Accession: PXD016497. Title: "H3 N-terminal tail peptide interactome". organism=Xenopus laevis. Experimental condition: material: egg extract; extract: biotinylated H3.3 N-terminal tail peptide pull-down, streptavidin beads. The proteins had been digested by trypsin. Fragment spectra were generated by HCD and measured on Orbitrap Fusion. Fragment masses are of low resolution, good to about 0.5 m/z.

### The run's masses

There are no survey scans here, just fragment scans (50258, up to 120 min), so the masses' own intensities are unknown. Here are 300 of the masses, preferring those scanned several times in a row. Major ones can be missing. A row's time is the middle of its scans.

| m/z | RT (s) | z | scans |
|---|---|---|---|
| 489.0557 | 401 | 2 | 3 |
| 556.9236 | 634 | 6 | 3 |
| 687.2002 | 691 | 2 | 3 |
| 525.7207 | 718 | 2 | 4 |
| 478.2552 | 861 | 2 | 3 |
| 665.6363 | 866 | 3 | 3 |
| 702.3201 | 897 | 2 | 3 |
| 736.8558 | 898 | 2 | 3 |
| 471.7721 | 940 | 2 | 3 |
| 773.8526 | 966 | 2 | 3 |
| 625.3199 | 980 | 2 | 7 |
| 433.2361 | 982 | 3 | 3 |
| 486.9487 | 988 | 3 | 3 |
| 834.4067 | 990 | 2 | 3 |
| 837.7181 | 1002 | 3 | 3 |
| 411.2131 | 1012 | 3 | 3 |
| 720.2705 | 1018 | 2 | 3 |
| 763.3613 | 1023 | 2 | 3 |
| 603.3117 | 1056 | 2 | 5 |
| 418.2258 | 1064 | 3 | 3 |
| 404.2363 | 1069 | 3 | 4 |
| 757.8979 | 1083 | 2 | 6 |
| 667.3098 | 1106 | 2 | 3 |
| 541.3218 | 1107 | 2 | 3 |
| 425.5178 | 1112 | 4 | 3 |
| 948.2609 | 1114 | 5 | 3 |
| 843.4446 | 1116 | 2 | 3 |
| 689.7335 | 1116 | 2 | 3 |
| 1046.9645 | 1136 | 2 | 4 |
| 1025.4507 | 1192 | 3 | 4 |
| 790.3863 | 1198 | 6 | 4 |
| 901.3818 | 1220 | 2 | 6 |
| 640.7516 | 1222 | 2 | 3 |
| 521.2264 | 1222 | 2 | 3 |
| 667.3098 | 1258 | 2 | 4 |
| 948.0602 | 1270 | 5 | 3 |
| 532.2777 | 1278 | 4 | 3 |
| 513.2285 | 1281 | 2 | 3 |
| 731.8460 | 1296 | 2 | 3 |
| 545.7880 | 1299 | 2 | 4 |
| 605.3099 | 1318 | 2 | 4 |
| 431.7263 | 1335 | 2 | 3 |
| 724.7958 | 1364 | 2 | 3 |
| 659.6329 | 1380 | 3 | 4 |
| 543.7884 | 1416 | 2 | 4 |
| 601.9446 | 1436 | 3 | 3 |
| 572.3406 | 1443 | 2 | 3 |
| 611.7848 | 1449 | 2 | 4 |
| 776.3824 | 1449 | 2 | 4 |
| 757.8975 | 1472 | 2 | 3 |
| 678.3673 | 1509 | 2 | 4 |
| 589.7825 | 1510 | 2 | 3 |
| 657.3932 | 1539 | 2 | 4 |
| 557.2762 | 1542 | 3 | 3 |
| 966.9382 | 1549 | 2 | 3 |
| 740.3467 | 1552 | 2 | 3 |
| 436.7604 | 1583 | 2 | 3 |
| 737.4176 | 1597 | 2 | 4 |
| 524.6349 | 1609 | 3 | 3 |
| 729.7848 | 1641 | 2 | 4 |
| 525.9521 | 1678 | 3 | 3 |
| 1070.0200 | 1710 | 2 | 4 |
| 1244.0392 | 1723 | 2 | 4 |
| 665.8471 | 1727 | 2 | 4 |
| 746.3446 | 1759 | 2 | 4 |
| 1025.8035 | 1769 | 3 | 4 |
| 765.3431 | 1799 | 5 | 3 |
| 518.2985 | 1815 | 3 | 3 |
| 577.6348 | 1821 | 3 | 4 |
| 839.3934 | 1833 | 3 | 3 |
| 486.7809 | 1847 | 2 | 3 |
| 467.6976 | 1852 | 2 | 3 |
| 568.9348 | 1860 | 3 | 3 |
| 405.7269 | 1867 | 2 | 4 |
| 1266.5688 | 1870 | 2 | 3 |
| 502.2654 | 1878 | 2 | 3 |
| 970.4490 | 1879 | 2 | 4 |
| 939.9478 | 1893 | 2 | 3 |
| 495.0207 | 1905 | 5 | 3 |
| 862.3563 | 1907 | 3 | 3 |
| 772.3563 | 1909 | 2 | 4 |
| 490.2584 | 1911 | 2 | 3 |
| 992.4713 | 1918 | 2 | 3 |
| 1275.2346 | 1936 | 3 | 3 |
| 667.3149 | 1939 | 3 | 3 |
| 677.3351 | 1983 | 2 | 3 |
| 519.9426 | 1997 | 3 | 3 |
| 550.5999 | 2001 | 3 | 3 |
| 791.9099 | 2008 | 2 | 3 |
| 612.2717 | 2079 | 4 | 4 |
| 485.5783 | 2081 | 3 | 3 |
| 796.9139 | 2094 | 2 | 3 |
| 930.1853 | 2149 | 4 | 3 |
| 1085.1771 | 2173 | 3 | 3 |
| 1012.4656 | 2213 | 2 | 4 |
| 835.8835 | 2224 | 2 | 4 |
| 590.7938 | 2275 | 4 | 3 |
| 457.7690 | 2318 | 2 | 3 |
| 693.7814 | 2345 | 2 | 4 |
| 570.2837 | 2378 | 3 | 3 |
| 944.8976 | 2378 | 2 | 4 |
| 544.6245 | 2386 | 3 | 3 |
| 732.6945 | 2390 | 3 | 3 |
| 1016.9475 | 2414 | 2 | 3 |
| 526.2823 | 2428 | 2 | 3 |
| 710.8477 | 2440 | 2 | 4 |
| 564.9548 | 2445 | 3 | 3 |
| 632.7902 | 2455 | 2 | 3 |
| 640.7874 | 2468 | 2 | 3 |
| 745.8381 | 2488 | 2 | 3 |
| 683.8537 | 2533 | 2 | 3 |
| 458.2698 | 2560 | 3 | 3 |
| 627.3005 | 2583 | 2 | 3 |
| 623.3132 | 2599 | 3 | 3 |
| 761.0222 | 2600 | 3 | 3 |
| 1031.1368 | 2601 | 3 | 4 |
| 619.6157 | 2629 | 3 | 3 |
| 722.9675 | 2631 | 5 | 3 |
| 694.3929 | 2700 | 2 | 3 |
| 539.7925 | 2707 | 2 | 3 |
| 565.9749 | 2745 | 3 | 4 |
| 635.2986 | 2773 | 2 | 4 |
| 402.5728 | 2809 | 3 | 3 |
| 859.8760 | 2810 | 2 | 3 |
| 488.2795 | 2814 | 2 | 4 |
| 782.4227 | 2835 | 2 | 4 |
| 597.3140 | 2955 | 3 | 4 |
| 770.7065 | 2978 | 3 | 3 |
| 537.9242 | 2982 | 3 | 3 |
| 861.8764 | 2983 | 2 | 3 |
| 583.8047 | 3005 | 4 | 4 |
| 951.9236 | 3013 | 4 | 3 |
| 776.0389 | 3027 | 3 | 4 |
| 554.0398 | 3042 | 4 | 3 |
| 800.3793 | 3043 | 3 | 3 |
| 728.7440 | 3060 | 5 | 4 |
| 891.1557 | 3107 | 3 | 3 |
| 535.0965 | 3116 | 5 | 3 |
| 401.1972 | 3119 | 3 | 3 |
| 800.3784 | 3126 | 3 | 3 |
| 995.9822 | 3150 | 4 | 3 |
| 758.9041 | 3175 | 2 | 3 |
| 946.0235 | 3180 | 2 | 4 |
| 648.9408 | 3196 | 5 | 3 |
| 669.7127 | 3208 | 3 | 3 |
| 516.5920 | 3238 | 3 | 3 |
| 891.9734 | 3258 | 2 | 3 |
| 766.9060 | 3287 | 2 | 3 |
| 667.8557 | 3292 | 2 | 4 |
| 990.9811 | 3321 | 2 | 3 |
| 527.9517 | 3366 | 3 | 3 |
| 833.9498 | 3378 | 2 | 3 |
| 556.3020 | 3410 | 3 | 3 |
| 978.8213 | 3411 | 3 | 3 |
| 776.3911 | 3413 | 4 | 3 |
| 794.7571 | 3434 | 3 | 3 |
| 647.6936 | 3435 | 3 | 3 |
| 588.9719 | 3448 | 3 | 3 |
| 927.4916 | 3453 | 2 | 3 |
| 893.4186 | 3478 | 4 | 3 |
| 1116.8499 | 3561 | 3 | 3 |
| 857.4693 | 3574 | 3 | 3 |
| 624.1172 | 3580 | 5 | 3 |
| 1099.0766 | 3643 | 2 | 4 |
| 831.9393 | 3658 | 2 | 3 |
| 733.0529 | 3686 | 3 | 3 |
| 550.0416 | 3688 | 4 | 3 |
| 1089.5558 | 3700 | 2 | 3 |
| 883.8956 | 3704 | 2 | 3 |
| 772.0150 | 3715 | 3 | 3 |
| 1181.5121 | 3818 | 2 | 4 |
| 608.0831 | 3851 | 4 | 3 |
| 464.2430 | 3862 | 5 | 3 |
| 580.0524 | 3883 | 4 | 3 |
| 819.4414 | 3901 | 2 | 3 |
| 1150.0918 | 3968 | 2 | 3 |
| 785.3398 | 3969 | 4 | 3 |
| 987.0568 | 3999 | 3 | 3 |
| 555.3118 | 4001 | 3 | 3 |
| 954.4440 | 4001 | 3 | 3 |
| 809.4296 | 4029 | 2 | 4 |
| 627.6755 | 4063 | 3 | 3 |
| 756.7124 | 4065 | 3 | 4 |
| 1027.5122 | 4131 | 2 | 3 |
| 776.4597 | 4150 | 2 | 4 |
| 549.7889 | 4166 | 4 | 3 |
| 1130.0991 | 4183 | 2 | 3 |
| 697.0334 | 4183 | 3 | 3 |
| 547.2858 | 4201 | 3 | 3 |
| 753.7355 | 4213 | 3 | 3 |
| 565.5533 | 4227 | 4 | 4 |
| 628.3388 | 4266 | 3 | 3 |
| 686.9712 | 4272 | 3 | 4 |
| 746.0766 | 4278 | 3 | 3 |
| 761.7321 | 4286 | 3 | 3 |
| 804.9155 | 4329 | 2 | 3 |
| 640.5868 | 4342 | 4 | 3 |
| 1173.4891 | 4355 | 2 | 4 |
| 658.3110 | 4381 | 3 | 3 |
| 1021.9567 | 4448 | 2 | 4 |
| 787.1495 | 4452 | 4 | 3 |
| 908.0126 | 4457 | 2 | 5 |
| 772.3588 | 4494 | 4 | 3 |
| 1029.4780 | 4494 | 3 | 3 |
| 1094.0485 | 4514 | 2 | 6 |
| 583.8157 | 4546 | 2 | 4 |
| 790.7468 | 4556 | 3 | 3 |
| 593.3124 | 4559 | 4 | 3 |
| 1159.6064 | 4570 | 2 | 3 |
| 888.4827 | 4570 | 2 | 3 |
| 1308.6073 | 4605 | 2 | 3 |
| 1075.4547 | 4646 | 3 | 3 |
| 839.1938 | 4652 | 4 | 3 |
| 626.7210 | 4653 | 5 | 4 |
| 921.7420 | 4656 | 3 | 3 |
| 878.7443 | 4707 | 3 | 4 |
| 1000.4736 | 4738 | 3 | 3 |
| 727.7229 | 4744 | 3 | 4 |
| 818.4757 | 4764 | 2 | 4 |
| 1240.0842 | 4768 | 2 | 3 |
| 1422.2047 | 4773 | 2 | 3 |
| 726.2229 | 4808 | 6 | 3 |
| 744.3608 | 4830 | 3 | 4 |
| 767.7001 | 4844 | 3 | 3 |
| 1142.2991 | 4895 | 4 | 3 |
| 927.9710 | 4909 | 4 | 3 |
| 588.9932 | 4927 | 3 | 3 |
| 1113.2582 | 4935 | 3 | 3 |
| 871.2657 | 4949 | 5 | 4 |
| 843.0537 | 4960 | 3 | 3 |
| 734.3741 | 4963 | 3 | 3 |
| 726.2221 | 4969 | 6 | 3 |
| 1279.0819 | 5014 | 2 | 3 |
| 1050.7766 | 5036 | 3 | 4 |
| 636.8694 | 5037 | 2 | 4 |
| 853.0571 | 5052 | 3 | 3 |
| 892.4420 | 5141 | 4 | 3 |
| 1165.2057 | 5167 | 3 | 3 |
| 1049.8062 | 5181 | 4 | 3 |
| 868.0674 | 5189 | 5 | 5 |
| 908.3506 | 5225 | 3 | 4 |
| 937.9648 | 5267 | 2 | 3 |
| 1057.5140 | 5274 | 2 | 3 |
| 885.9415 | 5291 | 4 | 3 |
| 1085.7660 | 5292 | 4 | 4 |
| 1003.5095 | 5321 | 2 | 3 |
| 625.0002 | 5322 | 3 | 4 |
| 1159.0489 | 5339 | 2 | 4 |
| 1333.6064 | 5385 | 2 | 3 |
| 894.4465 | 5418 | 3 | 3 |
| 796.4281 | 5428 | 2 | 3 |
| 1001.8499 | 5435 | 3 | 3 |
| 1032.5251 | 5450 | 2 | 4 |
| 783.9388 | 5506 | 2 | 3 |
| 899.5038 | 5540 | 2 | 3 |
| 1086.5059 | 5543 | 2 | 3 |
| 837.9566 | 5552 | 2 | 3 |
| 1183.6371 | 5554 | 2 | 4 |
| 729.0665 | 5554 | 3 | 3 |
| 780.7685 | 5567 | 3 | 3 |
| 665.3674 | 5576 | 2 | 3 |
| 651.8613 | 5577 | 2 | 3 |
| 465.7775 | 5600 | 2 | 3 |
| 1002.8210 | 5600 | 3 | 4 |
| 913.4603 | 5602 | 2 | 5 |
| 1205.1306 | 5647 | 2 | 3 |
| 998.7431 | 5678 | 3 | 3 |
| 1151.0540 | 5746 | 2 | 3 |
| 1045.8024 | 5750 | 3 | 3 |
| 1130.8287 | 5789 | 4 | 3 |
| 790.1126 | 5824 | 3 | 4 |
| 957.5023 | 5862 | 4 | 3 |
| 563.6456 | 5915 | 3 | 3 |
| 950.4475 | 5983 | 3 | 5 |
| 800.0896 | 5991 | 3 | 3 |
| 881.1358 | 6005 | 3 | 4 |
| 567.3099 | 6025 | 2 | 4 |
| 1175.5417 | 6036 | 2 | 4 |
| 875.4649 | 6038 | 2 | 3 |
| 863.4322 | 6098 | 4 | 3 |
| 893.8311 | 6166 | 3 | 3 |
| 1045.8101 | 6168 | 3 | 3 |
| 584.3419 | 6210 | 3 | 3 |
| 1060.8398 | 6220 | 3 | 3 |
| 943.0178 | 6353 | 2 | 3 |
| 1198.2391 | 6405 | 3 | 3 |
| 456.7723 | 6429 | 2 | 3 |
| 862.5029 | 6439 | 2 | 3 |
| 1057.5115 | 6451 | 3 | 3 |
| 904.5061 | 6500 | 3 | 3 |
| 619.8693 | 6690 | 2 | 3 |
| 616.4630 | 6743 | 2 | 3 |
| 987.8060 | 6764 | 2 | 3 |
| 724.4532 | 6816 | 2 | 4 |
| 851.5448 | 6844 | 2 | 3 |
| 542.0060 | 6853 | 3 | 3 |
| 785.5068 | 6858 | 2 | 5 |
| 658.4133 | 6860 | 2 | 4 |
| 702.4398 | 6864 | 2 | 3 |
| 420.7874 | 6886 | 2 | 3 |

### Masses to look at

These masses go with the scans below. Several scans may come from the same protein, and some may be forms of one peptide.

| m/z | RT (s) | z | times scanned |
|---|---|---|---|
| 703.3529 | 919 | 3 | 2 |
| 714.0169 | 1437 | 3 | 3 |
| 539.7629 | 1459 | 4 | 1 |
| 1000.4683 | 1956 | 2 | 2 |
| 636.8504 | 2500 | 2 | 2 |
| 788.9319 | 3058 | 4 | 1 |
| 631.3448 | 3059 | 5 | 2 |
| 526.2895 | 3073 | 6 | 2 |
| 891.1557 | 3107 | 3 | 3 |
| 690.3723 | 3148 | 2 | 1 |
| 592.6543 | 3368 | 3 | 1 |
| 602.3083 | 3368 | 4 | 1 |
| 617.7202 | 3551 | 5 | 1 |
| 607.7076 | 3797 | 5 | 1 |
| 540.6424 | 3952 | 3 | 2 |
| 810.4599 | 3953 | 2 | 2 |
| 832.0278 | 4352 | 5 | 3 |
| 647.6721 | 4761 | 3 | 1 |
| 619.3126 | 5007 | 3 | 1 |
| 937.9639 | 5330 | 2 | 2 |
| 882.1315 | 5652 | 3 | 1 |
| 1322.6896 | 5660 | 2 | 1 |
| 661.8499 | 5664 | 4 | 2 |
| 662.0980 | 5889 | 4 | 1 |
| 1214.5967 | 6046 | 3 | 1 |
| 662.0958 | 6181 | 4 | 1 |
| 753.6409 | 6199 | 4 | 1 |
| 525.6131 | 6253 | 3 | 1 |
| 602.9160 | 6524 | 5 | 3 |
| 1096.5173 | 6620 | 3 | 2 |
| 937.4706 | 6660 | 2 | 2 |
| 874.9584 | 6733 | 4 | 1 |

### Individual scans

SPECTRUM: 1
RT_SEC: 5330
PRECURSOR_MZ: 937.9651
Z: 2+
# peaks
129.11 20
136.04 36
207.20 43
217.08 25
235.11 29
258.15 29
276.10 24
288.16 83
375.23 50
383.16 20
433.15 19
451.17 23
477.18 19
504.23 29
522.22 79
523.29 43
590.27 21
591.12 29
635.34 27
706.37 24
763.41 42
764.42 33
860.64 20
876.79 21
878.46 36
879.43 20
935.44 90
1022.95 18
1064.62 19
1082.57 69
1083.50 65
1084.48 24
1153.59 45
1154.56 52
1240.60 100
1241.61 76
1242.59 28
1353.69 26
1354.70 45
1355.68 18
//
ID: AYSEALSAFGN(deam)GALFVEK (confidence 75%)
Source protein: Pyruvate carboxylase (LOC108715122, A0A1L8GCZ4), if the peptide is right
Interpreted peaks: 1240.60 = y12, 935.44 = y9, 522.22 = b5 or y4, 1241.61 = y12 isotope, 1082.57 = y10, 375.23 = y3, 1153.59 = y11, 207.20 = a2, 763.41 = y7, 878.46 = y8, 136.04 = imm Y, 235.11 = b2, 504.23 = b5-H2O, 258.15 = y2-H2O, 635.34 = b6 or y5, 1353.69 = y13, 217.08 = b2-H2O, 276.10 = y2, 706.37 = y6, 451.17 = b4, 879.43 = y8 isotope, 129.11 = y1-H2O, 1064.62 = y10-H2O, 433.15 = b4-H2O

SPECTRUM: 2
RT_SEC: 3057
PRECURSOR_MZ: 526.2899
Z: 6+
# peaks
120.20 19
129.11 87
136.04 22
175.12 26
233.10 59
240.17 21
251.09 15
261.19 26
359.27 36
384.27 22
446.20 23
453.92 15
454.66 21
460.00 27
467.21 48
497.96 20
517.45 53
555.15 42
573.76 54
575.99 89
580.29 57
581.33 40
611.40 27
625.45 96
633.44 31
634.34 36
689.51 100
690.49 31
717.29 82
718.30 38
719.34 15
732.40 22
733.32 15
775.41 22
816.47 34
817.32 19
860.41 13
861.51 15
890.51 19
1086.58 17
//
ID: FIEKPRHIEVQILGDKYGNVVHLYER (confidence 99%)
Source protein: Pyruvate carboxylase (LOC108715122, A0A1L8GCZ4)
Interpreted peaks: 689.51 = b11++ or y11++, 625.45 = b10++ or y10++, 575.99 = b9++, 717.29 = y5, 233.10 = a2, 580.29 = y4, 517.45 = y13+++, 467.21 = y3, 555.15 = y14+++, 718.30 = y5 isotope, 359.27 = y5++, 816.47 = y6, 261.19 = b2, 175.12 = y1, 136.04 = imm Y, 775.41 = y13++, 454.66 = b7++, 890.51 = b7-H2O, 817.32 = y6 isotope, 1086.58 = y9

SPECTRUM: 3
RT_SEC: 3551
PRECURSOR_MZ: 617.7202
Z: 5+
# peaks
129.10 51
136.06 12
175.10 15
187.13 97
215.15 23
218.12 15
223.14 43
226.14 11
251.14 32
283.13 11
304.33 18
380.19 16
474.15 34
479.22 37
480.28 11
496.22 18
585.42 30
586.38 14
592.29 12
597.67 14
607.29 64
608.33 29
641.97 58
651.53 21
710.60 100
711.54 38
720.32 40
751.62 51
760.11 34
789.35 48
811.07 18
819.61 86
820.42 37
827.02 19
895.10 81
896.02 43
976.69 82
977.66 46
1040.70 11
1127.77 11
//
ID: HIEVQILGDKYGNVVHLYERDCSIQR (confidence 99%)
Source protein: Pyruvate carboxylase (LOC108715122, A0A1L8GCZ4)
Interpreted peaks: 710.60 = y11++, 976.69 = y16++, 895.10 = y15++, 607.29 = b5, 641.97 = y10++, 751.62 = y19+++, 789.35 = y20+++, 223.14 = a2, 720.32 = b6, 479.22 = b4, 760.11 = y12++, 251.14 = b2, 585.42 = y9++, 608.33 = b5 isotope, 651.53 = y16+++, 827.02 = y21+++, 304.33 = b5++, 380.19 = b3, 175.10 = y1, 136.06 = imm Y, 1040.70 = y17++, 480.28 = b4 isotope

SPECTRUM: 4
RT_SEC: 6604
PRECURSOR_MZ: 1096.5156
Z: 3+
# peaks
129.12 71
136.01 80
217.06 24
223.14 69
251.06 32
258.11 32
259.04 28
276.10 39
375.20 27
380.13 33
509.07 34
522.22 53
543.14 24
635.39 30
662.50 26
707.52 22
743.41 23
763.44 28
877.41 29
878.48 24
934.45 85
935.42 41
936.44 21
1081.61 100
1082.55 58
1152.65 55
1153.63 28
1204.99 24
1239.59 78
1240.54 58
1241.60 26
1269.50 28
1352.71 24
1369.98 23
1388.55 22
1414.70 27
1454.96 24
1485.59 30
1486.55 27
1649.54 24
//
ID: SYEELEENYTRAYSEALSAFGNGALFVEK (confidence 99%)
Source protein: Pyruvate carboxylase (LOC108715122, A0A1L8GCZ4)
Interpreted peaks: 1081.61 = y10, 934.45 = y9, 136.01 = imm Y, 1239.59 = y12, 129.12 = y1-H2O, 223.14 = a2, 1082.55 = y10 isotope, 1240.54 = y12 isotope, 1152.65 = y11, 522.22 = y4, 935.42 = y9 isotope, 276.10 = y2, 509.07 = b4, 380.13 = b3, 251.06 = b2, 258.11 = y2-H2O, 635.39 = y5, 1485.59 = b12, 877.41 = y8, 763.44 = y7, 1269.50 = y23++, 1153.63 = y11 isotope, 375.20 = y3, 1414.70 = b11, 1486.55 = b12 isotope, 1204.99 = y22++, 1352.71 = y13, 1454.96 = y26++, 743.41 = b12++

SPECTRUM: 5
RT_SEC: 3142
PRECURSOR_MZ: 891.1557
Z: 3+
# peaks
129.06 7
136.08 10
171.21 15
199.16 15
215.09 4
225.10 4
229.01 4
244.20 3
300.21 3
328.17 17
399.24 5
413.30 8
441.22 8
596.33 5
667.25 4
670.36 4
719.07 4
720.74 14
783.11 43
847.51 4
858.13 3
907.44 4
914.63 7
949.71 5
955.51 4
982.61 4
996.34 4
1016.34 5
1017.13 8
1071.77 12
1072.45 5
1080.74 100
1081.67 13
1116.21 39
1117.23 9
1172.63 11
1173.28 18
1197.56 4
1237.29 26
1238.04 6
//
ID: VVEIAPAAQLDPQLRDRLTHDSVK (confidence 90%)
Source protein: Pyruvate carboxylase (LOC108715122, A0A1L8GCZ4)
Interpreted peaks: 1080.74 = y19++, 783.11 = y13++, 1116.21 = y20++, 1237.29 = y22++, 328.17 = b3, 199.16 = b2, 171.21 = a2, 720.74 = y19+++, 1071.77 = y19-H2O++, 1172.63 = y21++, 413.30 = a4, 441.22 = b4, 129.06 = y1-H2O, 955.51 = y8, 670.36 = y11++, 300.21 = a3

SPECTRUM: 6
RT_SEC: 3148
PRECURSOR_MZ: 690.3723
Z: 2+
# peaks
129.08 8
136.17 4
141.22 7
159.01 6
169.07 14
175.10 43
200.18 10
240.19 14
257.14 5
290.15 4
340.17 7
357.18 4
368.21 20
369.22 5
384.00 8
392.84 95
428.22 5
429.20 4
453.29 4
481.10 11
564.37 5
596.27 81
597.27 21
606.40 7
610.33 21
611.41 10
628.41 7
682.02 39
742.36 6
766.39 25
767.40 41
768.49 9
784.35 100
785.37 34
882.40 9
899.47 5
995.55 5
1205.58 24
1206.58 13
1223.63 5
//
ID: PAAQLDPQLRDR (confidence 99%)
Source protein: Pyruvate carboxylase (LOC108715122, A0A1L8GCZ4)
Interpreted peaks: 784.35 = y6, 392.84 = y6++, 596.27 = b6, 175.10 = y1, 767.40 = y6-NH3, 785.37 = y6 isotope, 766.39 = y6-H2O, 1205.58 = b11, 597.27 = b6 isotope, 368.21 = b4, 169.07 = b2, 240.19 = b3, 1206.58 = b11 isotope, 481.10 = b5, 882.40 = y7-NH3, 768.49 = y6-NH3 isotope, 141.22 = a2, 606.40 = y10++, 340.17 = a4, 428.22 = y3-H2O, 369.22 = b4 isotope, 995.55 = y8-NH3, 899.47 = y7, 290.15 = y2, 453.29 = a5

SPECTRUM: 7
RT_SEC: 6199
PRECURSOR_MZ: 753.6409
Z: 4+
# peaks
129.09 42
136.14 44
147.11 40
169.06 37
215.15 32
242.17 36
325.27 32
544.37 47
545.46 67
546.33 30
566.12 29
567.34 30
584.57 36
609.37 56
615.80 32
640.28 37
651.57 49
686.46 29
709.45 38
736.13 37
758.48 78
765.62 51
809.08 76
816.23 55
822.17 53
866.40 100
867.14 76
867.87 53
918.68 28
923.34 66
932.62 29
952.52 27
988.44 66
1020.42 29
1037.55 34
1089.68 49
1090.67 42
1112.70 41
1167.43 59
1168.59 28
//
ID: LQVEHTVTEEITDVDLVHAQIHVAEGK selected as M+1 (confidence 70%)
Source protein: Pyruvate carboxylase (LOC108715122, A0A1L8GCZ4), if the peptide is right
Interpreted peaks: 866.40 = y16++, 758.48 = y14++, 545.46 = y10++, 923.34 = y17++, 816.23 = y15++, 651.57 = y12++, 1089.68 = y10, 544.37 = y15+++, 1090.67 = y10 isotope, 129.09 = y1-H2O, 147.11 = y1, 640.28 = y6, 242.17 = b2, 1037.55 = b9, 615.80 = y17+++, 1020.42 = b9-NH3, 952.52 = y9

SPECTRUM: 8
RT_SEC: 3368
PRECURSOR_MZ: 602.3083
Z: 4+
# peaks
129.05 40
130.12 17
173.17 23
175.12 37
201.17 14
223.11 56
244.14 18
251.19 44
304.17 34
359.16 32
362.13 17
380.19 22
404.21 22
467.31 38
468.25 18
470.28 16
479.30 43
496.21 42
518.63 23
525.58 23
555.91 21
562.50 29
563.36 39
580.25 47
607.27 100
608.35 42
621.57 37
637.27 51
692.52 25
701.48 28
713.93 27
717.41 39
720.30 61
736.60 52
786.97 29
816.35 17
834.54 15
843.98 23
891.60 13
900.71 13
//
ID: no peptide assigned

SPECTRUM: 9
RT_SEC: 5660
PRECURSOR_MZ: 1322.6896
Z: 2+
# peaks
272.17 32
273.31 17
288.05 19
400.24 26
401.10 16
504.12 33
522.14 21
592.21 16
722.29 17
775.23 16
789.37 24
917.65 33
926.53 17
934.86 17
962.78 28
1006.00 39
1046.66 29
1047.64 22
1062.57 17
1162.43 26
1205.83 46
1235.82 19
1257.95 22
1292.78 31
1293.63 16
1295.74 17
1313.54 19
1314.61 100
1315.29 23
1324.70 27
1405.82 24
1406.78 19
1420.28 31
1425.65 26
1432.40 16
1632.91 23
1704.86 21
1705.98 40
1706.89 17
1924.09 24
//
ID: AYSEALSAFGNGALFVEKFIEKPR (confidence 99%)
Source protein: Pyruvate carboxylase (LOC108715122, A0A1L8GCZ4)
Interpreted peaks: 1314.61 = precursor-NH3++, 1205.83 = y22++, 1006.00 = y18++, 917.65 = y7, 504.12 = b5-H2O, 272.17 = y2, 1292.78 = y10, 1046.66 = y8, 1324.70 = a14, 1162.43 = y21++, 400.24 = y3, 1405.82 = y11, 789.37 = y6, 1047.64 = y8 isotope, 522.14 = b5, 1704.86 = y15, 1313.54 = precursor-H2O++, 1235.82 = b23++, 1406.78 = y11 isotope, 926.53 = y16++, 1062.57 = y19++, 722.29 = b7, 1293.63 = y10 isotope, 775.23 = b8-H2O

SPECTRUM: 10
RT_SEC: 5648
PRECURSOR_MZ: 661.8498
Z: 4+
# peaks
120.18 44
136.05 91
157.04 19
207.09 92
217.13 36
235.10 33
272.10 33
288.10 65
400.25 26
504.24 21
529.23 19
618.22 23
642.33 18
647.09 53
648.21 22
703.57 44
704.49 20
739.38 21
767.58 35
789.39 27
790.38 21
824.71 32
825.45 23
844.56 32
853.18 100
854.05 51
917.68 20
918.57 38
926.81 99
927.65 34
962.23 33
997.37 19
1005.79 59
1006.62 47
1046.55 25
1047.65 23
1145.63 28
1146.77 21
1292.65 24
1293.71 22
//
Same neutral mass as scan 9, in a different charge state and at about the same time. Recurring here: scan 9's y2, y3, y6, y8, y10, y16++ and y18++.
ID: AYSEALSAFGNGALFVEKFIEKPR (confidence 99%)
Source protein: Pyruvate carboxylase (LOC108715122, A0A1L8GCZ4)
Interpreted peaks: 853.18 = y15++, 926.81 = y16++, 207.09 = a2, 136.05 = imm Y, 1005.79 = y18++, 647.09 = y10++, 703.57 = y11++, 120.18 = imm F, 767.58 = y13++, 235.10 = b2, 272.10 = y2, 962.23 = y17++, 824.71 = y14++, 1145.63 = y9, 789.39 = y6, 400.25 = y3, 1046.55 = y8, 1292.65 = y10, 618.22 = y16+++ or b6-NH3, 1293.71 = y10 isotope, 739.38 = y12++, 1146.77 = y9 isotope, 504.24 = b5-H2O, 917.68 = y16-H2O++ or y7, 997.37 = b10, 157.04 = y1-H2O, 529.23 = y4, 642.33 = y5

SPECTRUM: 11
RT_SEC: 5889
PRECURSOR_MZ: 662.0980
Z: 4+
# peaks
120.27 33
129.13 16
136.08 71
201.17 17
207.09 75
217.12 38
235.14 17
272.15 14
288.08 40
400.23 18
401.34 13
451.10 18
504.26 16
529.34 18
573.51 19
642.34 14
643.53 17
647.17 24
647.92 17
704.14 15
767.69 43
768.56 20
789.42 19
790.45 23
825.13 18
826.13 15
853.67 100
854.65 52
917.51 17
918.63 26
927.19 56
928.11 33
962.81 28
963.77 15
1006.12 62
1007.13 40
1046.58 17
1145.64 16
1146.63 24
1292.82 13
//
Compared with scan 10, this peptide measures about 0.99 Da heavier. Shared peaks include scan 10's y9, y10, y10++, y13++, y14++, y15++, y16++ and y18++.
ID: AYSEALSAFGN(deam)GALFVEKFIEKPR (confidence 90%)
Source protein: Pyruvate carboxylase (LOC108715122, A0A1L8GCZ4)
Interpreted peaks: 853.67 = y15++, 207.09 = a2, 136.08 = imm Y, 1006.12 = y18++, 927.19 = y16++, 767.69 = y13++, 120.27 = imm F, 962.81 = y17++, 647.17 = y10++, 789.42 = y6, 573.51 = y9++, 400.23 = y3, 825.13 = y14++, 451.10 = b4, 529.34 = y4, 235.14 = b2, 1046.58 = y8, 917.51 = y7, 1145.64 = y9, 504.26 = b5-H2O, 272.15 = y2, 642.34 = y5, 1292.82 = y10

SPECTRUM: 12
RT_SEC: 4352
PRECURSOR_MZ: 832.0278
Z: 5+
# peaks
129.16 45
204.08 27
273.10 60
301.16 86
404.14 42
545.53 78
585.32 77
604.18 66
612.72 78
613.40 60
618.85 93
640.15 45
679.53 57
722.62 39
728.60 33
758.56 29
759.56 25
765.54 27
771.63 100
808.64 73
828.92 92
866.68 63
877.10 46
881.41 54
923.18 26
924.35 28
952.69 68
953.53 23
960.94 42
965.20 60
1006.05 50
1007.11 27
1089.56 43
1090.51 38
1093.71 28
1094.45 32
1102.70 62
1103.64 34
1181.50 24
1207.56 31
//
ID: HYFIEVNSRLQVEHTVTEEITDVDLVHAQIHVAEGK (confidence 90%)
Source protein: Pyruvate carboxylase (LOC108715122, A0A1L8GCZ4)
Interpreted peaks: 771.63 = b19+++, 301.16 = b2, 545.53 = y10++, 808.64 = b13++, 952.69 = y9 or b24+++, 866.68 = y16++, 1102.70 = y20++, 273.10 = a2, 881.41 = y8, 877.10 = b14++, 129.16 = y1-H2O, 640.15 = y6, 1089.56 = y10, 404.14 = y4, 728.60 = b18+++, 758.56 = y14++, 1093.71 = y20-H2O++, 765.54 = b19-H2O+++, 204.08 = y2, 923.18 = y17++

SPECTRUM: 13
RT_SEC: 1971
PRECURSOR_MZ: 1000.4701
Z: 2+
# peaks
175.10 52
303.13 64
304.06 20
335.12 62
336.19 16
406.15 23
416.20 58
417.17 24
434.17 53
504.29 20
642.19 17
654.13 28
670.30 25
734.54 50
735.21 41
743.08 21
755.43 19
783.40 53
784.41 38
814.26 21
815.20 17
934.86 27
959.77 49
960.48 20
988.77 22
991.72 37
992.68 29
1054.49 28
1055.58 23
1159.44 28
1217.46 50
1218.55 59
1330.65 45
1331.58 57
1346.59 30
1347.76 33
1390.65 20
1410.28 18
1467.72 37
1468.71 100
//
ID: YGNVVHLYERDC(triox)SIQR (confidence 85%)
Source protein: Pyruvate carboxylase (LOC108715122, A0A1L8GCZ4)
Interpreted peaks: 303.13 = y2, 335.12 = b3, 416.20 = y3, 434.17 = b4, 783.40 = b7, 175.10 = y1, 734.54 = y11++, 1217.46 = y9, 1330.65 = y10, 991.72 = precursor-H2O++, 1467.72 = y11, 1346.59 = b11, 654.13 = y5, 1054.49 = y8, 670.30 = b6, 1055.58 = y8 isotope, 406.15 = a4, 755.43 = a7, 642.19 = a6

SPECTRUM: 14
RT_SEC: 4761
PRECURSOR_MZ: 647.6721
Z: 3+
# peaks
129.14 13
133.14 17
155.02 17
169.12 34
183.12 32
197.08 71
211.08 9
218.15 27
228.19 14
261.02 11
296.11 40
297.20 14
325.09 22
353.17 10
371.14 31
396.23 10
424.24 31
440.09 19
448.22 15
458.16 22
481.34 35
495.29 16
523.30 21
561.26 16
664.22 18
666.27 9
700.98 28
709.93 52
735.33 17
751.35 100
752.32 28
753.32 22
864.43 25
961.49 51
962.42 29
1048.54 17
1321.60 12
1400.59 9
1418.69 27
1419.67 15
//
ID: AGVPVVPGTDSPISCLTEAK (confidence 99%)
Source protein: Pyruvate carboxylase (LOC108715122, A0A1L8GCZ4)
Interpreted peaks: 751.35 = y7, 709.93 = y14++, 961.49 = y9, 481.34 = y9++, 424.24 = b5, 962.42 = y9 isotope, 700.98 = y14-H2O++, 752.32 = y7 isotope, 1418.69 = y14, 218.15 = y2, 864.43 = y8, 325.09 = b4, 523.30 = b6, 664.22 = y6, 1048.54 = y10, 495.29 = a6, 561.26 = y5, 1419.67 = y14 isotope, 448.22 = y4, 228.19 = b3, 129.14 = b2, 1321.60 = y13, 396.23 = a5, 211.08 = b3-NH3

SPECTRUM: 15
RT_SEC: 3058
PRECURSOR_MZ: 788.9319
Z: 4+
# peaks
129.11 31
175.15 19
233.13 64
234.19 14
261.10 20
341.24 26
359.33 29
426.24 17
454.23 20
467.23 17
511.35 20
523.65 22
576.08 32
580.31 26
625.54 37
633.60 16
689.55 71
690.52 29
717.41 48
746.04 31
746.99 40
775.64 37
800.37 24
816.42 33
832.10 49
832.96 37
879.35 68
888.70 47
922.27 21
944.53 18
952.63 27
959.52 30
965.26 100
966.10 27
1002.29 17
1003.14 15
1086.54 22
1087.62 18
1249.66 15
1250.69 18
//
The same neutral mass as scan 2, in a different charge state and at about the same time. The peaks in common include that scan's y1, y3, y4, y5, y5++, y6, y9 and y13++.
ID: FIEKPRHIEVQILGDKYGNVVHLYER (confidence 99%)
Source protein: Pyruvate carboxylase (LOC108715122, A0A1L8GCZ4)
Interpreted peaks: 965.26 = y24+++, 689.55 = b11++ or y11++, 233.13 = a2, 832.10 = y14++, 717.41 = y5, 888.70 = y15++ or b15++, 746.99 = b19+++ or y12++, 775.64 = y13++, 625.54 = b10++ or y10++, 816.42 = y6, 576.08 = b9++, 746.04 = b12++, 359.33 = y5++, 952.63 = y16++ or b16++, 580.31 = y4, 1086.54 = y9, 922.27 = y23+++, 261.10 = b2, 511.35 = b8++, 175.15 = y1, 1087.62 = y9 isotope, 1002.29 = y17++, 467.23 = y3, 1249.66 = y10 or b10

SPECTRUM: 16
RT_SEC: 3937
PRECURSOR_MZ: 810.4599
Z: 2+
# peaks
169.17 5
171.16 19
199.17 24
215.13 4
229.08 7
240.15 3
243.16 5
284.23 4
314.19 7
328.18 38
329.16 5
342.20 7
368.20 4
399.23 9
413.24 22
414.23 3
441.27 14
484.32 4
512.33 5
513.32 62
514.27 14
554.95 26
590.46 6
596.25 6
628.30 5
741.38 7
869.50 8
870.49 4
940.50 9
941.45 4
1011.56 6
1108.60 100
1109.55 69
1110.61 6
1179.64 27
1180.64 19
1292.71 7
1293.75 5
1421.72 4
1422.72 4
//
Against scan 5, this peptide measures about 1051.54 Da lighter. Shared peaks include scan 5's b2, b3 and b4. Moved by the same mass, divided by the ion's charge: scan 5's y19++ to 554.95 (y10++ here), y20++ to 590.46 (y11++ here).
ID: VVEIAPAAQLDPQLR (confidence 99%)
Source protein: Pyruvate carboxylase (LOC108715122, A0A1L8GCZ4)
Interpreted peaks: 1108.60 = y10, 1109.55 = y10 isotope, 513.32 = y4, 328.18 = b3, 1179.64 = y11, 554.95 = y10++, 199.17 = b2, 413.24 = a4, 171.16 = a2, 1180.64 = y11 isotope, 514.27 = y4 isotope, 441.27 = b4, 399.23 = y3-NH3, 940.50 = y8, 869.50 = y7, 741.38 = y6, 1292.71 = y12, 590.46 = y11++, 1011.56 = y9, 628.30 = y5, 512.33 = b5, 1293.75 = y12 isotope, 941.45 = y8 isotope, 1421.72 = y13, 870.49 = y7 isotope, 1422.72 = y13 isotope, 484.32 = a5

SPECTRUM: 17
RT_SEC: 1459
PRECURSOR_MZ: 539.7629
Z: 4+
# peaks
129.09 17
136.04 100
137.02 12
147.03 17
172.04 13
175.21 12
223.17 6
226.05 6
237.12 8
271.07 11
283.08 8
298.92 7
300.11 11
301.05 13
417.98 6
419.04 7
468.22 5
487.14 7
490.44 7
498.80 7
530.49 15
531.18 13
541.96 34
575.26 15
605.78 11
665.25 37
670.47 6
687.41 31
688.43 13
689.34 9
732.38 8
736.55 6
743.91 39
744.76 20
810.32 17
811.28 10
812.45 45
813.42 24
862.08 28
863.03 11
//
Against scan 13, the neutral mass is about 156.10 Da heavier. Shared peaks include scan 13's b6 and y1. Shifted by that mass, divided by the ion's charge: scan 13's y5 to 810.32 (y6 here), y11++ to 812.45 (y12++ here).
ID: YGNVVHLYERDC(triox)SIQRR (confidence 75%)
Source protein: Pyruvate carboxylase (LOC108715122, A0A1L8GCZ4), if the peptide is right
Interpreted peaks: 136.04 = imm Y, 812.45 = y12++, 743.91 = y11++, 665.25 = y16+++, 687.41 = y10++, 862.08 = y13++, 810.32 = y6, 575.26 = y13+++, 175.21 = y1, 605.78 = y9++, 811.28 = y6 isotope, 670.47 = b6

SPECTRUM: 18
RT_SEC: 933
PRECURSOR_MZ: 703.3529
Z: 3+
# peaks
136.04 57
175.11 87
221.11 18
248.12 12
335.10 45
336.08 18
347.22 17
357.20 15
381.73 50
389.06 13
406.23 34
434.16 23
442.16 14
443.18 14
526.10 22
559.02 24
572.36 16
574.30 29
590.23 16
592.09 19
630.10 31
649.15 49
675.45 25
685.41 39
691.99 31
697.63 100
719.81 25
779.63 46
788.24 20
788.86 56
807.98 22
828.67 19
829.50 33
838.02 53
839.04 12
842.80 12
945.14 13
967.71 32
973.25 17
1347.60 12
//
Relative to scan 13, this peptide measures about 108.11 Da heavier. The peaks in common include that scan's b3, b4 and y1. Shifted by that mass, divided by the ion's charge: scan 13's y11++ to 788.86 (y12++ here).
ID: YGNVVHLYERDCSIQRR (confidence 99%)
Source protein: Pyruvate carboxylase (LOC108715122, A0A1L8GCZ4)
Interpreted peaks: 697.63 = precursor-H2O+++, 175.11 = y1, 136.04 = imm Y, 788.86 = y12++, 838.02 = y13++, 381.73 = y6++, 649.15 = y16+++, 335.10 = b3, 967.71 = b16++, 630.10 = y15+++, 719.81 = y11++, 559.02 = y13+++, 434.16 = b4, 526.10 = y12+++, 592.09 = y14+++, 221.11 = b2, 973.25 = y16++, 572.36 = y4, 442.16 = y3-NH3

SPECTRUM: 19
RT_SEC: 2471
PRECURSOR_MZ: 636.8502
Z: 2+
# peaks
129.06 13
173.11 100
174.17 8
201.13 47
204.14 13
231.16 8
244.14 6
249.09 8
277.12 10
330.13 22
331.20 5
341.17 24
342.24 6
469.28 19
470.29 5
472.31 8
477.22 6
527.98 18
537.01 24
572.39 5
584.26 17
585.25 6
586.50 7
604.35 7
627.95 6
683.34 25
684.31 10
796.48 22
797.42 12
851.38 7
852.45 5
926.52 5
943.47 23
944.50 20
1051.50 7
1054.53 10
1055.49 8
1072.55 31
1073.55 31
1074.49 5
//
ID: TVEFLVDKHGK (confidence 99%)
Source protein: Pyruvate carboxylase (LOC108715122, A0A1L8GCZ4)
Interpreted peaks: 173.11 = a2, 201.13 = b2, 1072.55 = y9, 683.34 = y6, 537.01 = y9++, 341.17 = y3, 943.47 = y8, 796.48 = y7, 330.13 = b3, 469.28 = y4, 527.98 = y9-H2O++, 584.26 = y5, 129.06 = y1-H2O, 204.14 = y2, 797.42 = y7 isotope, 684.31 = y6 isotope, 1054.53 = y9-H2O, 472.31 = y8++, 586.50 = y10++, 1051.50 = b9-H2O, 627.95 = precursor-H2O++, 477.22 = b4, 585.25 = y5 isotope, 572.39 = b5-H2O, 470.29 = y4 isotope, 926.52 = y8-NH3

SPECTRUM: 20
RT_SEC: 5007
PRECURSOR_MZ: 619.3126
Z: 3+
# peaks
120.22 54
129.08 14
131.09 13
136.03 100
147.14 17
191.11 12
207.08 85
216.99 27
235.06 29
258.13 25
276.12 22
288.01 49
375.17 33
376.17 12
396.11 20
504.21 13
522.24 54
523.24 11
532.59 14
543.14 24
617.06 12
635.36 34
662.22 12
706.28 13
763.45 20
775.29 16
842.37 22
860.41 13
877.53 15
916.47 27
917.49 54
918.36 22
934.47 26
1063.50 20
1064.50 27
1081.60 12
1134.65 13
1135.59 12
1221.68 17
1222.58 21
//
Relative to scan 4, this peptide measures about 1431.61 Da lighter. Recurring here: that scan's y2, y3, y4, y5, y7, y8, y9 and y10.
ID: AYS(-h2o)EALSAFGNGALFVEK (confidence 50%); else AYSE(-h2o)ALSAFGNGALFVEK (confidence 30%)
The fragments leave the site open.
Source protein: Pyruvate carboxylase (LOC108715122, A0A1L8GCZ4)
Interpreted peaks under the best match: 136.03 = imm Y, 207.08 = a2, 522.24 = y4, 120.22 = imm F, 917.49 = y9-NH3, 635.36 = y5, 375.17 = y3, 235.06 = b2, 1064.50 = y10-NH3, 916.47 = y9-H2O, 216.99 = b2-H2O or b4++, 934.47 = y9, 258.13 = y2-H2O, 276.12 = y2, 918.36 = y9-NH3 isotope, 1222.58 = y12-NH3, 1063.50 = y10-H2O, 763.45 = y7, 147.14 = y1, 775.29 = b8, 877.53 = y8, 129.08 = y1-H2O, 504.21 = b5, 860.41 = y8-NH3, 706.28 = y6, 1081.60 = y10, 523.24 = y4 isotope

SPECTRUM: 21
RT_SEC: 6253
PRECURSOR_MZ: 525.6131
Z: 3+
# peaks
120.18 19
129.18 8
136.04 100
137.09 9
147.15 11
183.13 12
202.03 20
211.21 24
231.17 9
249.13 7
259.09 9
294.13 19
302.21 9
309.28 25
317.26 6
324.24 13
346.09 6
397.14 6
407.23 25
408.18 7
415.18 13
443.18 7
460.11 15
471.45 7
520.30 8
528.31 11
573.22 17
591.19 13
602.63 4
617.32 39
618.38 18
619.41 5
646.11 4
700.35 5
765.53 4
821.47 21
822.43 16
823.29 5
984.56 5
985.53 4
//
ID: EFSNIYGFPIIFK (confidence 99%)
Source protein: Pyruvate carboxylase (LOC108715122, A0A1L8GCZ4)
Interpreted peaks: 136.04 = imm Y, 617.32 = y5, 309.28 = y5++, 407.23 = y3, 821.47 = y7, 294.13 = y2, 120.18 = imm F, 618.38 = y5 isotope, 573.22 = b5-H2O, 460.11 = b4-H2O, 591.19 = b5, 528.31 = b9++, 147.15 = y1, 259.09 = b2-H2O, 520.30 = y4, 249.13 = a2, 408.18 = y3 isotope, 397.14 = b7-H2O++, 346.09 = b3-H2O, 984.56 = y8, 985.53 = y8 isotope

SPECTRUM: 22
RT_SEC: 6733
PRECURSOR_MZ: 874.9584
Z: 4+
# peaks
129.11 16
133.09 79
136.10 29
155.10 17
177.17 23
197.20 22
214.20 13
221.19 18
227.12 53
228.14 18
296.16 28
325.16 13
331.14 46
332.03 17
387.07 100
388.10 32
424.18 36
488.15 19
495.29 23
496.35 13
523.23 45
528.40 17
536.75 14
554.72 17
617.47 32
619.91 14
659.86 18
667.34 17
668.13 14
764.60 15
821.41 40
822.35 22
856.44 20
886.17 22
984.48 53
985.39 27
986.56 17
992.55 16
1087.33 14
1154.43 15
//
Relative to scan 14, this peptide measures about 1555.81 Da heavier. The peaks in common include that scan's b4, b5 and b6.
ID: AGVPVVPGTDSPISCLTEAKEFSNIYGFPIIFK (confidence 90%)
Source protein: Pyruvate carboxylase (LOC108715122, A0A1L8GCZ4)
Interpreted peaks: 984.48 = y8, 523.23 = b6, 821.41 = y7, 424.18 = b5, 617.47 = y5, 136.10 = imm Y, 985.39 = y8 isotope, 495.29 = a6, 822.35 = y7 isotope, 129.11 = b2 or y1-H2O, 1154.43 = y20++, 325.16 = b4

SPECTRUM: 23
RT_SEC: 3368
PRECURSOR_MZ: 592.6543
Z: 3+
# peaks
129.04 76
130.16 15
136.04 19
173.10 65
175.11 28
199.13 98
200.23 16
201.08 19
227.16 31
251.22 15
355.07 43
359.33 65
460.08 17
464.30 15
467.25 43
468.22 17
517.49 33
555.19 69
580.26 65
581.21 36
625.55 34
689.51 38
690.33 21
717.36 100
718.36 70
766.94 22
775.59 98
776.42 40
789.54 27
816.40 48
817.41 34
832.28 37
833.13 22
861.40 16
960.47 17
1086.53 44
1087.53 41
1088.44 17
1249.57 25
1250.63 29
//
Compared with scan 2, the neutral mass is about 1376.75 Da lighter. Recurring here: scan 2's y4, y5, y5++, y6, y9, y13++, y13+++ and y14+++.
ID: ILGDKYGNVVHLYER (confidence 99%)
Source protein: Pyruvate carboxylase (LOC108715122, A0A1L8GCZ4)
Interpreted peaks: 717.36 = y5, 199.13 = a2, 775.59 = y13++, 555.19 = y14+++, 580.26 = y4, 359.33 = y5++, 816.40 = y6, 1086.53 = y9, 467.25 = y3, 689.51 = y11++, 832.28 = y14++, 625.55 = y10++, 517.49 = y13+++, 227.16 = b2, 175.11 = y1, 1249.57 = y10, 136.04 = imm Y, 468.22 = y3 isotope, 960.47 = b9, 460.08 = y11+++, 861.40 = b8

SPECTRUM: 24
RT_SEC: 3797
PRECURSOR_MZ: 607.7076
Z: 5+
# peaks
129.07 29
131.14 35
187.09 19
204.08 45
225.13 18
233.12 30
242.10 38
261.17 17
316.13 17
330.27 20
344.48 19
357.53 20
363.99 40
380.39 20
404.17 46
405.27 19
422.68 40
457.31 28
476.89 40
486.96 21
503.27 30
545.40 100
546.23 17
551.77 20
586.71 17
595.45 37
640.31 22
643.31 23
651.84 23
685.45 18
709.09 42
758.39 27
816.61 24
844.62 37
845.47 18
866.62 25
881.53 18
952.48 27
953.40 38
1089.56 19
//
ID: LQVEHTVTEEITDVDLVHAQIHVAEGK + an aluminium ion in place of three protons (+23.958 Da) (site open) (confidence 40%)
Source protein: Pyruvate carboxylase (LOC108715122, A0A1L8GCZ4), if the peptide is right
Interpreted peaks: 545.40 = y10++, 404.17 = y4, 204.08 = y2, 709.09 = y13++, 476.89 = y9++, 242.10 = b2, 503.27 = y5, 129.07 = y1-H2O, 952.48 = y9, 758.39 = y14++, 866.62 = y16++, 640.31 = y6, 187.09 = y2-NH3, 1089.56 = y10, 225.13 = b2-NH3, 881.53 = y8, 316.13 = y3-NH3

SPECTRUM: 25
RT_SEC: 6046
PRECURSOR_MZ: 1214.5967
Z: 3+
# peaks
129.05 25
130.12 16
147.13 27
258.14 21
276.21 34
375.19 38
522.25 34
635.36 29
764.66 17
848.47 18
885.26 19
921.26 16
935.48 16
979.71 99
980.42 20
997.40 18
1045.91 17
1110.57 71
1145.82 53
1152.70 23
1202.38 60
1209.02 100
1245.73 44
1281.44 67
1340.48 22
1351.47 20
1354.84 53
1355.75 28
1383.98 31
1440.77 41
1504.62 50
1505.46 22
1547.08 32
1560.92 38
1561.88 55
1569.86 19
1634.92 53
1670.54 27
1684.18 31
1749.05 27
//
Against scan 4, the neutral mass is about 354.24 Da heavier. Recurring here: that scan's y2, y3, y4, y5 and y11.
ID: VVRSYEELEENYTRAYSEALSAFGNGALFVEK (confidence 90%)
Source protein: Pyruvate carboxylase (LOC108715122, A0A1L8GCZ4)
Interpreted peaks: 979.71 = b26+++, 1281.44 = b22++, 1202.38 = b20++, 1354.84 = b23++, 1145.82 = b19++, 1504.62 = b27++, 1245.73 = b21++, 1560.92 = b28++, 375.19 = y3, 522.25 = y4, 276.21 = y2, 1684.18 = b30++, 635.36 = y5, 147.13 = y1, 129.05 = y1-H2O, 1152.70 = y11, 258.14 = y2-H2O, 885.26 = b14++, 1045.91 = b17++, 921.26 = y25-H2O+++

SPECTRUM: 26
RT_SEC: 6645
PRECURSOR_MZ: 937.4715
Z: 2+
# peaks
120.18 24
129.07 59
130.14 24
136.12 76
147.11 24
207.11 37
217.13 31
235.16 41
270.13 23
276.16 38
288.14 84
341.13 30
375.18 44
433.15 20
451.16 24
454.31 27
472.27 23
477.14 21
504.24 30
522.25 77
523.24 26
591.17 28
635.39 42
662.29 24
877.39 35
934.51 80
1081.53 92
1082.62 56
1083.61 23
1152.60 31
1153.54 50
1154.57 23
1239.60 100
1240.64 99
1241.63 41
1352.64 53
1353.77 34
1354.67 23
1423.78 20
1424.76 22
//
Relative to scan 9, the neutral mass is about 770.44 Da lighter. Shifted by that mass: scan 9's y7 to 147.11 (y1 here), y8 to 276.16 (y2 here), y11 to 635.39 (y5 here), y15 to 934.51 (y9 here).
ID: AYSEALSAFGNGALFVEK (confidence 99%)
Source protein: Pyruvate carboxylase (LOC108715122, A0A1L8GCZ4)
Interpreted peaks: 1239.60 = y12, 1081.53 = y10, 934.51 = y9, 522.25 = y4 or b5, 136.12 = imm Y, 129.07 = y1-H2O, 1082.62 = y10 isotope, 1352.64 = y13 or b14, 375.18 = y3, 635.39 = y5, 235.16 = b2, 276.16 = y2, 207.11 = a2, 877.39 = y8, 1152.60 = y11, 217.13 = b2-H2O, 504.24 = b5-H2O or y4-H2O, 451.16 = b4, 147.11 = y1, 120.18 = imm F, 1424.76 = y14 isotope, 1423.78 = y14, 433.15 = b4-H2O

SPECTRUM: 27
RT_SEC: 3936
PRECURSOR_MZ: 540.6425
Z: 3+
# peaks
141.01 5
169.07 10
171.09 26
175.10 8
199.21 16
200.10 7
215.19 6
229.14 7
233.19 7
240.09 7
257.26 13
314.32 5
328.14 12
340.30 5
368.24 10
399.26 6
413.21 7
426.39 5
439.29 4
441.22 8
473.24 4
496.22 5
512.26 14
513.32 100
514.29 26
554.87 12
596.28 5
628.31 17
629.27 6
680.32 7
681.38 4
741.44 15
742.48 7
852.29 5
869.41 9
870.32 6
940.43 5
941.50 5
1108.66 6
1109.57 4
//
Same neutral mass as scan 16, in a different charge state and at about the same time. The peaks in common include scan 16's b5, y4, y5, y6, y7, y8, y10 and y10++.
ID: VVEIAPAAQLDPQLR (confidence 99%)
Source protein: Pyruvate carboxylase (LOC108715122, A0A1L8GCZ4)
Interpreted peaks: 513.32 = y4, 171.09 = a2, 514.29 = y4 isotope, 628.31 = y5, 199.21 = b2, 741.44 = y6, 512.26 = b5, 257.26 = y4++, 328.14 = b3, 554.87 = y10++, 869.41 = y7, 441.22 = b4, 175.10 = y1, 413.21 = a4, 680.32 = b7, 742.48 = y6 isotope, 399.26 = y3-NH3, 629.27 = y5 isotope, 1108.66 = y10, 870.32 = y7 isotope, 940.43 = y8, 496.22 = y4-NH3, 426.39 = y7-H2O++, 1109.57 = y10 isotope

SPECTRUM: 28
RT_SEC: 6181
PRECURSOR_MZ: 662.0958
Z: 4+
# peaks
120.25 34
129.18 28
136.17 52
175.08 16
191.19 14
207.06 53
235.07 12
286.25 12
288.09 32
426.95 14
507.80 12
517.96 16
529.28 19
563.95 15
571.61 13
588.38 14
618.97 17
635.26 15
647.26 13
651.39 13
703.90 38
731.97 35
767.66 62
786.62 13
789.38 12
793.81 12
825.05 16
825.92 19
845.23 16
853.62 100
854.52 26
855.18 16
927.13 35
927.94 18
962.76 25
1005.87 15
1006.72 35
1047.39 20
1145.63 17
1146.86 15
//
Same precursor as scan 11, but 5 min later. Shared peaks include that scan's y6, y9, y13++, y14++, y15++, y16++, y17++ and y18++.
ID: AYSEALSAFGN(deam)GALFVEKFIEKPR (confidence 65%)
Source protein: Pyruvate carboxylase (LOC108715122, A0A1L8GCZ4), if the peptide is right
Interpreted peaks: 853.62 = y15++, 767.66 = y13++, 207.06 = a2, 136.17 = imm Y, 703.90 = y11++, 927.13 = y16++, 120.25 = imm F, 962.76 = y17++, 529.28 = y4, 1145.63 = y9, 825.05 = y14++, 175.08 = y1, 635.26 = b6, 1005.87 = y18++, 789.38 = y6, 235.07 = b2

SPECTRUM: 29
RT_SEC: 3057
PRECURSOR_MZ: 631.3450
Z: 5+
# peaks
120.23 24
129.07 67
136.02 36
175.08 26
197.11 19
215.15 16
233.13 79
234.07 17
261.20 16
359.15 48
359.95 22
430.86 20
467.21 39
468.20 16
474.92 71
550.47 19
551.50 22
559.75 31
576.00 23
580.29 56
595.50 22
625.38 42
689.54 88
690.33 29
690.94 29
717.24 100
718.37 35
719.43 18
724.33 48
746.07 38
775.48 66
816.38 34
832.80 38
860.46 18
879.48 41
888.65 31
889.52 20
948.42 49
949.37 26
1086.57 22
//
The same neutral mass as scan 2, at another charge and at about the same time. Shared peaks include that scan's y1, y3, y4, y5, y5++, y6, y9 and y13++.
ID: FIEKPRHIEVQILGDKYGNVVHLYER (confidence 99%)
Source protein: Pyruvate carboxylase (LOC108715122, A0A1L8GCZ4)
Interpreted peaks: 717.24 = y5, 689.54 = b11++ or y11++, 233.13 = a2, 775.48 = y13++, 580.29 = y4, 359.15 = y5++, 625.38 = b10++ or y10++, 467.21 = y3, 746.07 = b12++, 136.02 = imm Y, 718.37 = y5 isotope, 816.38 = y6, 888.65 = b15++ or y15++, 175.08 = y1, 576.00 = b9++, 1086.57 = y9, 468.20 = y3 isotope, 261.20 = b2

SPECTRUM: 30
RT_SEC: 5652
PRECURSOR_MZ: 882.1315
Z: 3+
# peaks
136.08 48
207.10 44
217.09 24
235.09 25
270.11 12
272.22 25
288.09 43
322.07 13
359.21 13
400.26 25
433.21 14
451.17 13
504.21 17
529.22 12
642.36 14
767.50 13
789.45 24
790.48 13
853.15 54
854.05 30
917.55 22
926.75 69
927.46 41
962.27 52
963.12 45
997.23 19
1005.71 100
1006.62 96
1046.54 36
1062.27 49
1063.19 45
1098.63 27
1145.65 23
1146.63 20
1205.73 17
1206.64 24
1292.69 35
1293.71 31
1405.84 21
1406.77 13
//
Same neutral mass as scan 10, at another charge and at about the same time. Shared peaks include scan 10's y8, y9, y10, y13++, y15++, y16++, y17++ and y18++.
ID: AYSEALSAFGNGALFVEKFIEKPR (confidence 99%)
Source protein: Pyruvate carboxylase (LOC108715122, A0A1L8GCZ4)
Interpreted peaks: 1005.71 = y18++, 926.75 = y16++, 853.15 = y15++, 962.27 = y17++, 1062.27 = y19++, 136.08 = imm Y, 207.10 = a2, 1046.54 = y8, 1292.69 = y10, 1293.71 = y10 isotope, 272.22 = y2, 235.09 = b2, 400.26 = y3, 217.09 = b2-H2O, 789.45 = y6, 1145.65 = y9, 917.55 = y7, 1405.84 = y11, 1146.63 = y9 isotope, 504.21 = b5-H2O, 1205.73 = y22++, 642.36 = y5, 433.21 = b4-H2O, 322.07 = b3, 767.50 = y13++, 790.48 = y6 isotope, 451.17 = b4, 1406.77 = y11 isotope, 529.22 = y4

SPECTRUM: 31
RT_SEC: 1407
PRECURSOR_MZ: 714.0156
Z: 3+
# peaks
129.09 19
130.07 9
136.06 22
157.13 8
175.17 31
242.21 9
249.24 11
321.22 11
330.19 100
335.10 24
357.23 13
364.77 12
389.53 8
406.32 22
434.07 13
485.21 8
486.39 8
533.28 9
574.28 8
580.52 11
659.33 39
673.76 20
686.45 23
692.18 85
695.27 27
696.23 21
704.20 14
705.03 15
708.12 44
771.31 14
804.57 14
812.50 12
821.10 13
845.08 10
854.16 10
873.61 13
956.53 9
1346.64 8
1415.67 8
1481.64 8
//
ID: YGNVVHLYERDC(diox)SIQRR (confidence 35%)
Source protein: Pyruvate carboxylase (LOC108715122, A0A1L8GCZ4), if the peptide is right
Interpreted peaks: 330.19 = y5++, 708.12 = precursor-H2O+++, 659.33 = y5, 175.17 = y1, 335.10 = b3, 136.06 = imm Y, 673.76 = b11++, 804.57 = y12++, 434.07 = b4, 845.08 = y13-H2O++, 854.16 = y13++, 533.28 = b5 or y8++, 1346.64 = b11, 1481.64 = b12, 157.13 = y1-H2O

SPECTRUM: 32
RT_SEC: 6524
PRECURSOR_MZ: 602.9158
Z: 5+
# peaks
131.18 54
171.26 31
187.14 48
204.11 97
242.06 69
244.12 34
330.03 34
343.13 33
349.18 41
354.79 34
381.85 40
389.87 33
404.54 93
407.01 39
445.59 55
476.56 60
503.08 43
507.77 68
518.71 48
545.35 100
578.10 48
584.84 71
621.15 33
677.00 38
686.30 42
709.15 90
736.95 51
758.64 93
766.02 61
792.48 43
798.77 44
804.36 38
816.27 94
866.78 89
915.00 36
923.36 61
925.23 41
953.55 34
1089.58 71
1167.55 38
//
Against scan 12, the neutral mass is about 1145.56 Da lighter. Recurring here: scan 12's y2, y10, y14++, y16++ and y17++.
ID: LQVEHTVTEEITDVDLVHAQIHVAEGK (confidence 90%)
Source protein: Pyruvate carboxylase (LOC108715122, A0A1L8GCZ4)
Interpreted peaks: 204.11 = y2, 816.27 = y15++, 758.64 = y14++, 709.15 = y13++, 866.78 = y16++, 1089.58 = y10, 242.06 = b2, 923.36 = y17++, 578.10 = y16+++, 503.08 = y5, 354.79 = b6++

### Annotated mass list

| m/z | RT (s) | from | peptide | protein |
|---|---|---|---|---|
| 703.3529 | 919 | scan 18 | YGNVVHLYERDCSIQRR | Pyruvate carboxylase (A0A1L8GCZ4) |
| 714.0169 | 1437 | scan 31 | YGNVVHLYERDC(diox)SIQRR (only a guess) | Pyruvate carboxylase (A0A1L8GCZ4), if the peptide is right |
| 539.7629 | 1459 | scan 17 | YGNVVHLYERDC(triox)SIQRR (uncertain) | Pyruvate carboxylase (A0A1L8GCZ4), if the peptide is right |
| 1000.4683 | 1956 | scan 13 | YGNVVHLYERDC(triox)SIQR | Pyruvate carboxylase (A0A1L8GCZ4) |
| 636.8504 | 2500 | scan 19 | TVEFLVDKHGK | Pyruvate carboxylase (A0A1L8GCZ4) |
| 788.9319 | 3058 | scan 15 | FIEKPRHIEVQILGDKYGNVVHLYER | Pyruvate carboxylase (A0A1L8GCZ4) |
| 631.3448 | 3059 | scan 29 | FIEKPRHIEVQILGDKYGNVVHLYER | Pyruvate carboxylase (A0A1L8GCZ4) |
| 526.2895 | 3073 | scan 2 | FIEKPRHIEVQILGDKYGNVVHLYER | Pyruvate carboxylase (A0A1L8GCZ4) |
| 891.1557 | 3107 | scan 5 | VVEIAPAAQLDPQLRDRLTHDSVK | Pyruvate carboxylase (A0A1L8GCZ4) |
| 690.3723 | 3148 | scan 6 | PAAQLDPQLRDR | Pyruvate carboxylase (A0A1L8GCZ4) |
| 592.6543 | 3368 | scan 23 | ILGDKYGNVVHLYER | Pyruvate carboxylase (A0A1L8GCZ4) |
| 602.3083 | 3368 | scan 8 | unknown | - |
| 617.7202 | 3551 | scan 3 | HIEVQILGDKYGNVVHLYERDCSIQR | Pyruvate carboxylase (A0A1L8GCZ4) |
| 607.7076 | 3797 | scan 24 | LQVEHTVTEEITDVDLVHAQIHVAEGK with an aluminium ion in place of three protons (+23.958 Da) (unlocalised) (only a guess) | Pyruvate carboxylase (A0A1L8GCZ4), if the peptide is right |
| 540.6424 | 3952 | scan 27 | VVEIAPAAQLDPQLR | Pyruvate carboxylase (A0A1L8GCZ4) |
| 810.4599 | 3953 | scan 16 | VVEIAPAAQLDPQLR | Pyruvate carboxylase (A0A1L8GCZ4) |
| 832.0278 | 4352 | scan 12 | HYFIEVNSRLQVEHTVTEEITDVDLVHAQIHVAEGK | Pyruvate carboxylase (A0A1L8GCZ4) |
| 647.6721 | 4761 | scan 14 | AGVPVVPGTDSPISCLTEAK | Pyruvate carboxylase (A0A1L8GCZ4) |
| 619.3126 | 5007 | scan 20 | AYS(-h2o)EALSAFGNGALFVEK (site uncertain) | Pyruvate carboxylase (A0A1L8GCZ4) |
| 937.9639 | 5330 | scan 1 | AYSEALSAFGN(deam)GALFVEK (uncertain) | Pyruvate carboxylase (A0A1L8GCZ4), if the peptide is right |
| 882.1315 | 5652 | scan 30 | AYSEALSAFGNGALFVEKFIEKPR | Pyruvate carboxylase (A0A1L8GCZ4) |
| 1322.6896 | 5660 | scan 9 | AYSEALSAFGNGALFVEKFIEKPR | Pyruvate carboxylase (A0A1L8GCZ4) |
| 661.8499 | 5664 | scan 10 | AYSEALSAFGNGALFVEKFIEKPR | Pyruvate carboxylase (A0A1L8GCZ4) |
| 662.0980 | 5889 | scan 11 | AYSEALSAFGN(deam)GALFVEKFIEKPR | Pyruvate carboxylase (A0A1L8GCZ4) |
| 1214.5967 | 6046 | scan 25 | VVRSYEELEENYTRAYSEALSAFGNGALFVEK | Pyruvate carboxylase (A0A1L8GCZ4) |
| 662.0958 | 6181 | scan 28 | AYSEALSAFGN(deam)GALFVEKFIEKPR (uncertain) | Pyruvate carboxylase (A0A1L8GCZ4), if the peptide is right |
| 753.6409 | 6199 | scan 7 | LQVEHTVTEEITDVDLVHAQIHVAEGK selected as M+1 (uncertain) | Pyruvate carboxylase (A0A1L8GCZ4), if the peptide is right |
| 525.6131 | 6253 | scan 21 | EFSNIYGFPIIFK | Pyruvate carboxylase (A0A1L8GCZ4) |
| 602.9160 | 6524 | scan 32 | LQVEHTVTEEITDVDLVHAQIHVAEGK | Pyruvate carboxylase (A0A1L8GCZ4) |
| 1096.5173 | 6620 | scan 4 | SYEELEENYTRAYSEALSAFGNGALFVEK | Pyruvate carboxylase (A0A1L8GCZ4) |
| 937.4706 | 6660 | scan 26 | AYSEALSAFGNGALFVEK | Pyruvate carboxylase (A0A1L8GCZ4) |
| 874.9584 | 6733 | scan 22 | AGVPVVPGTDSPISCLTEAKEFSNIYGFPIIFK | Pyruvate carboxylase (A0A1L8GCZ4) |

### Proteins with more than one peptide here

- Scans 2, 3, 4, 5, 6, 9, 10, 11, 12, 13, 14, 15, 16, 18, 19, 20, 21, 22, 23, 25, 26, 27, 29, 30 and 32: 18 peptides of Pyruvate carboxylase (LOC108715122, A0A1L8GCZ4). These scans cover residues 162-194, 206-270, 274-297 and 309-355 of its 1177 residues. Scans 1, 7, 17, 24, 28 and 31 may belong here too.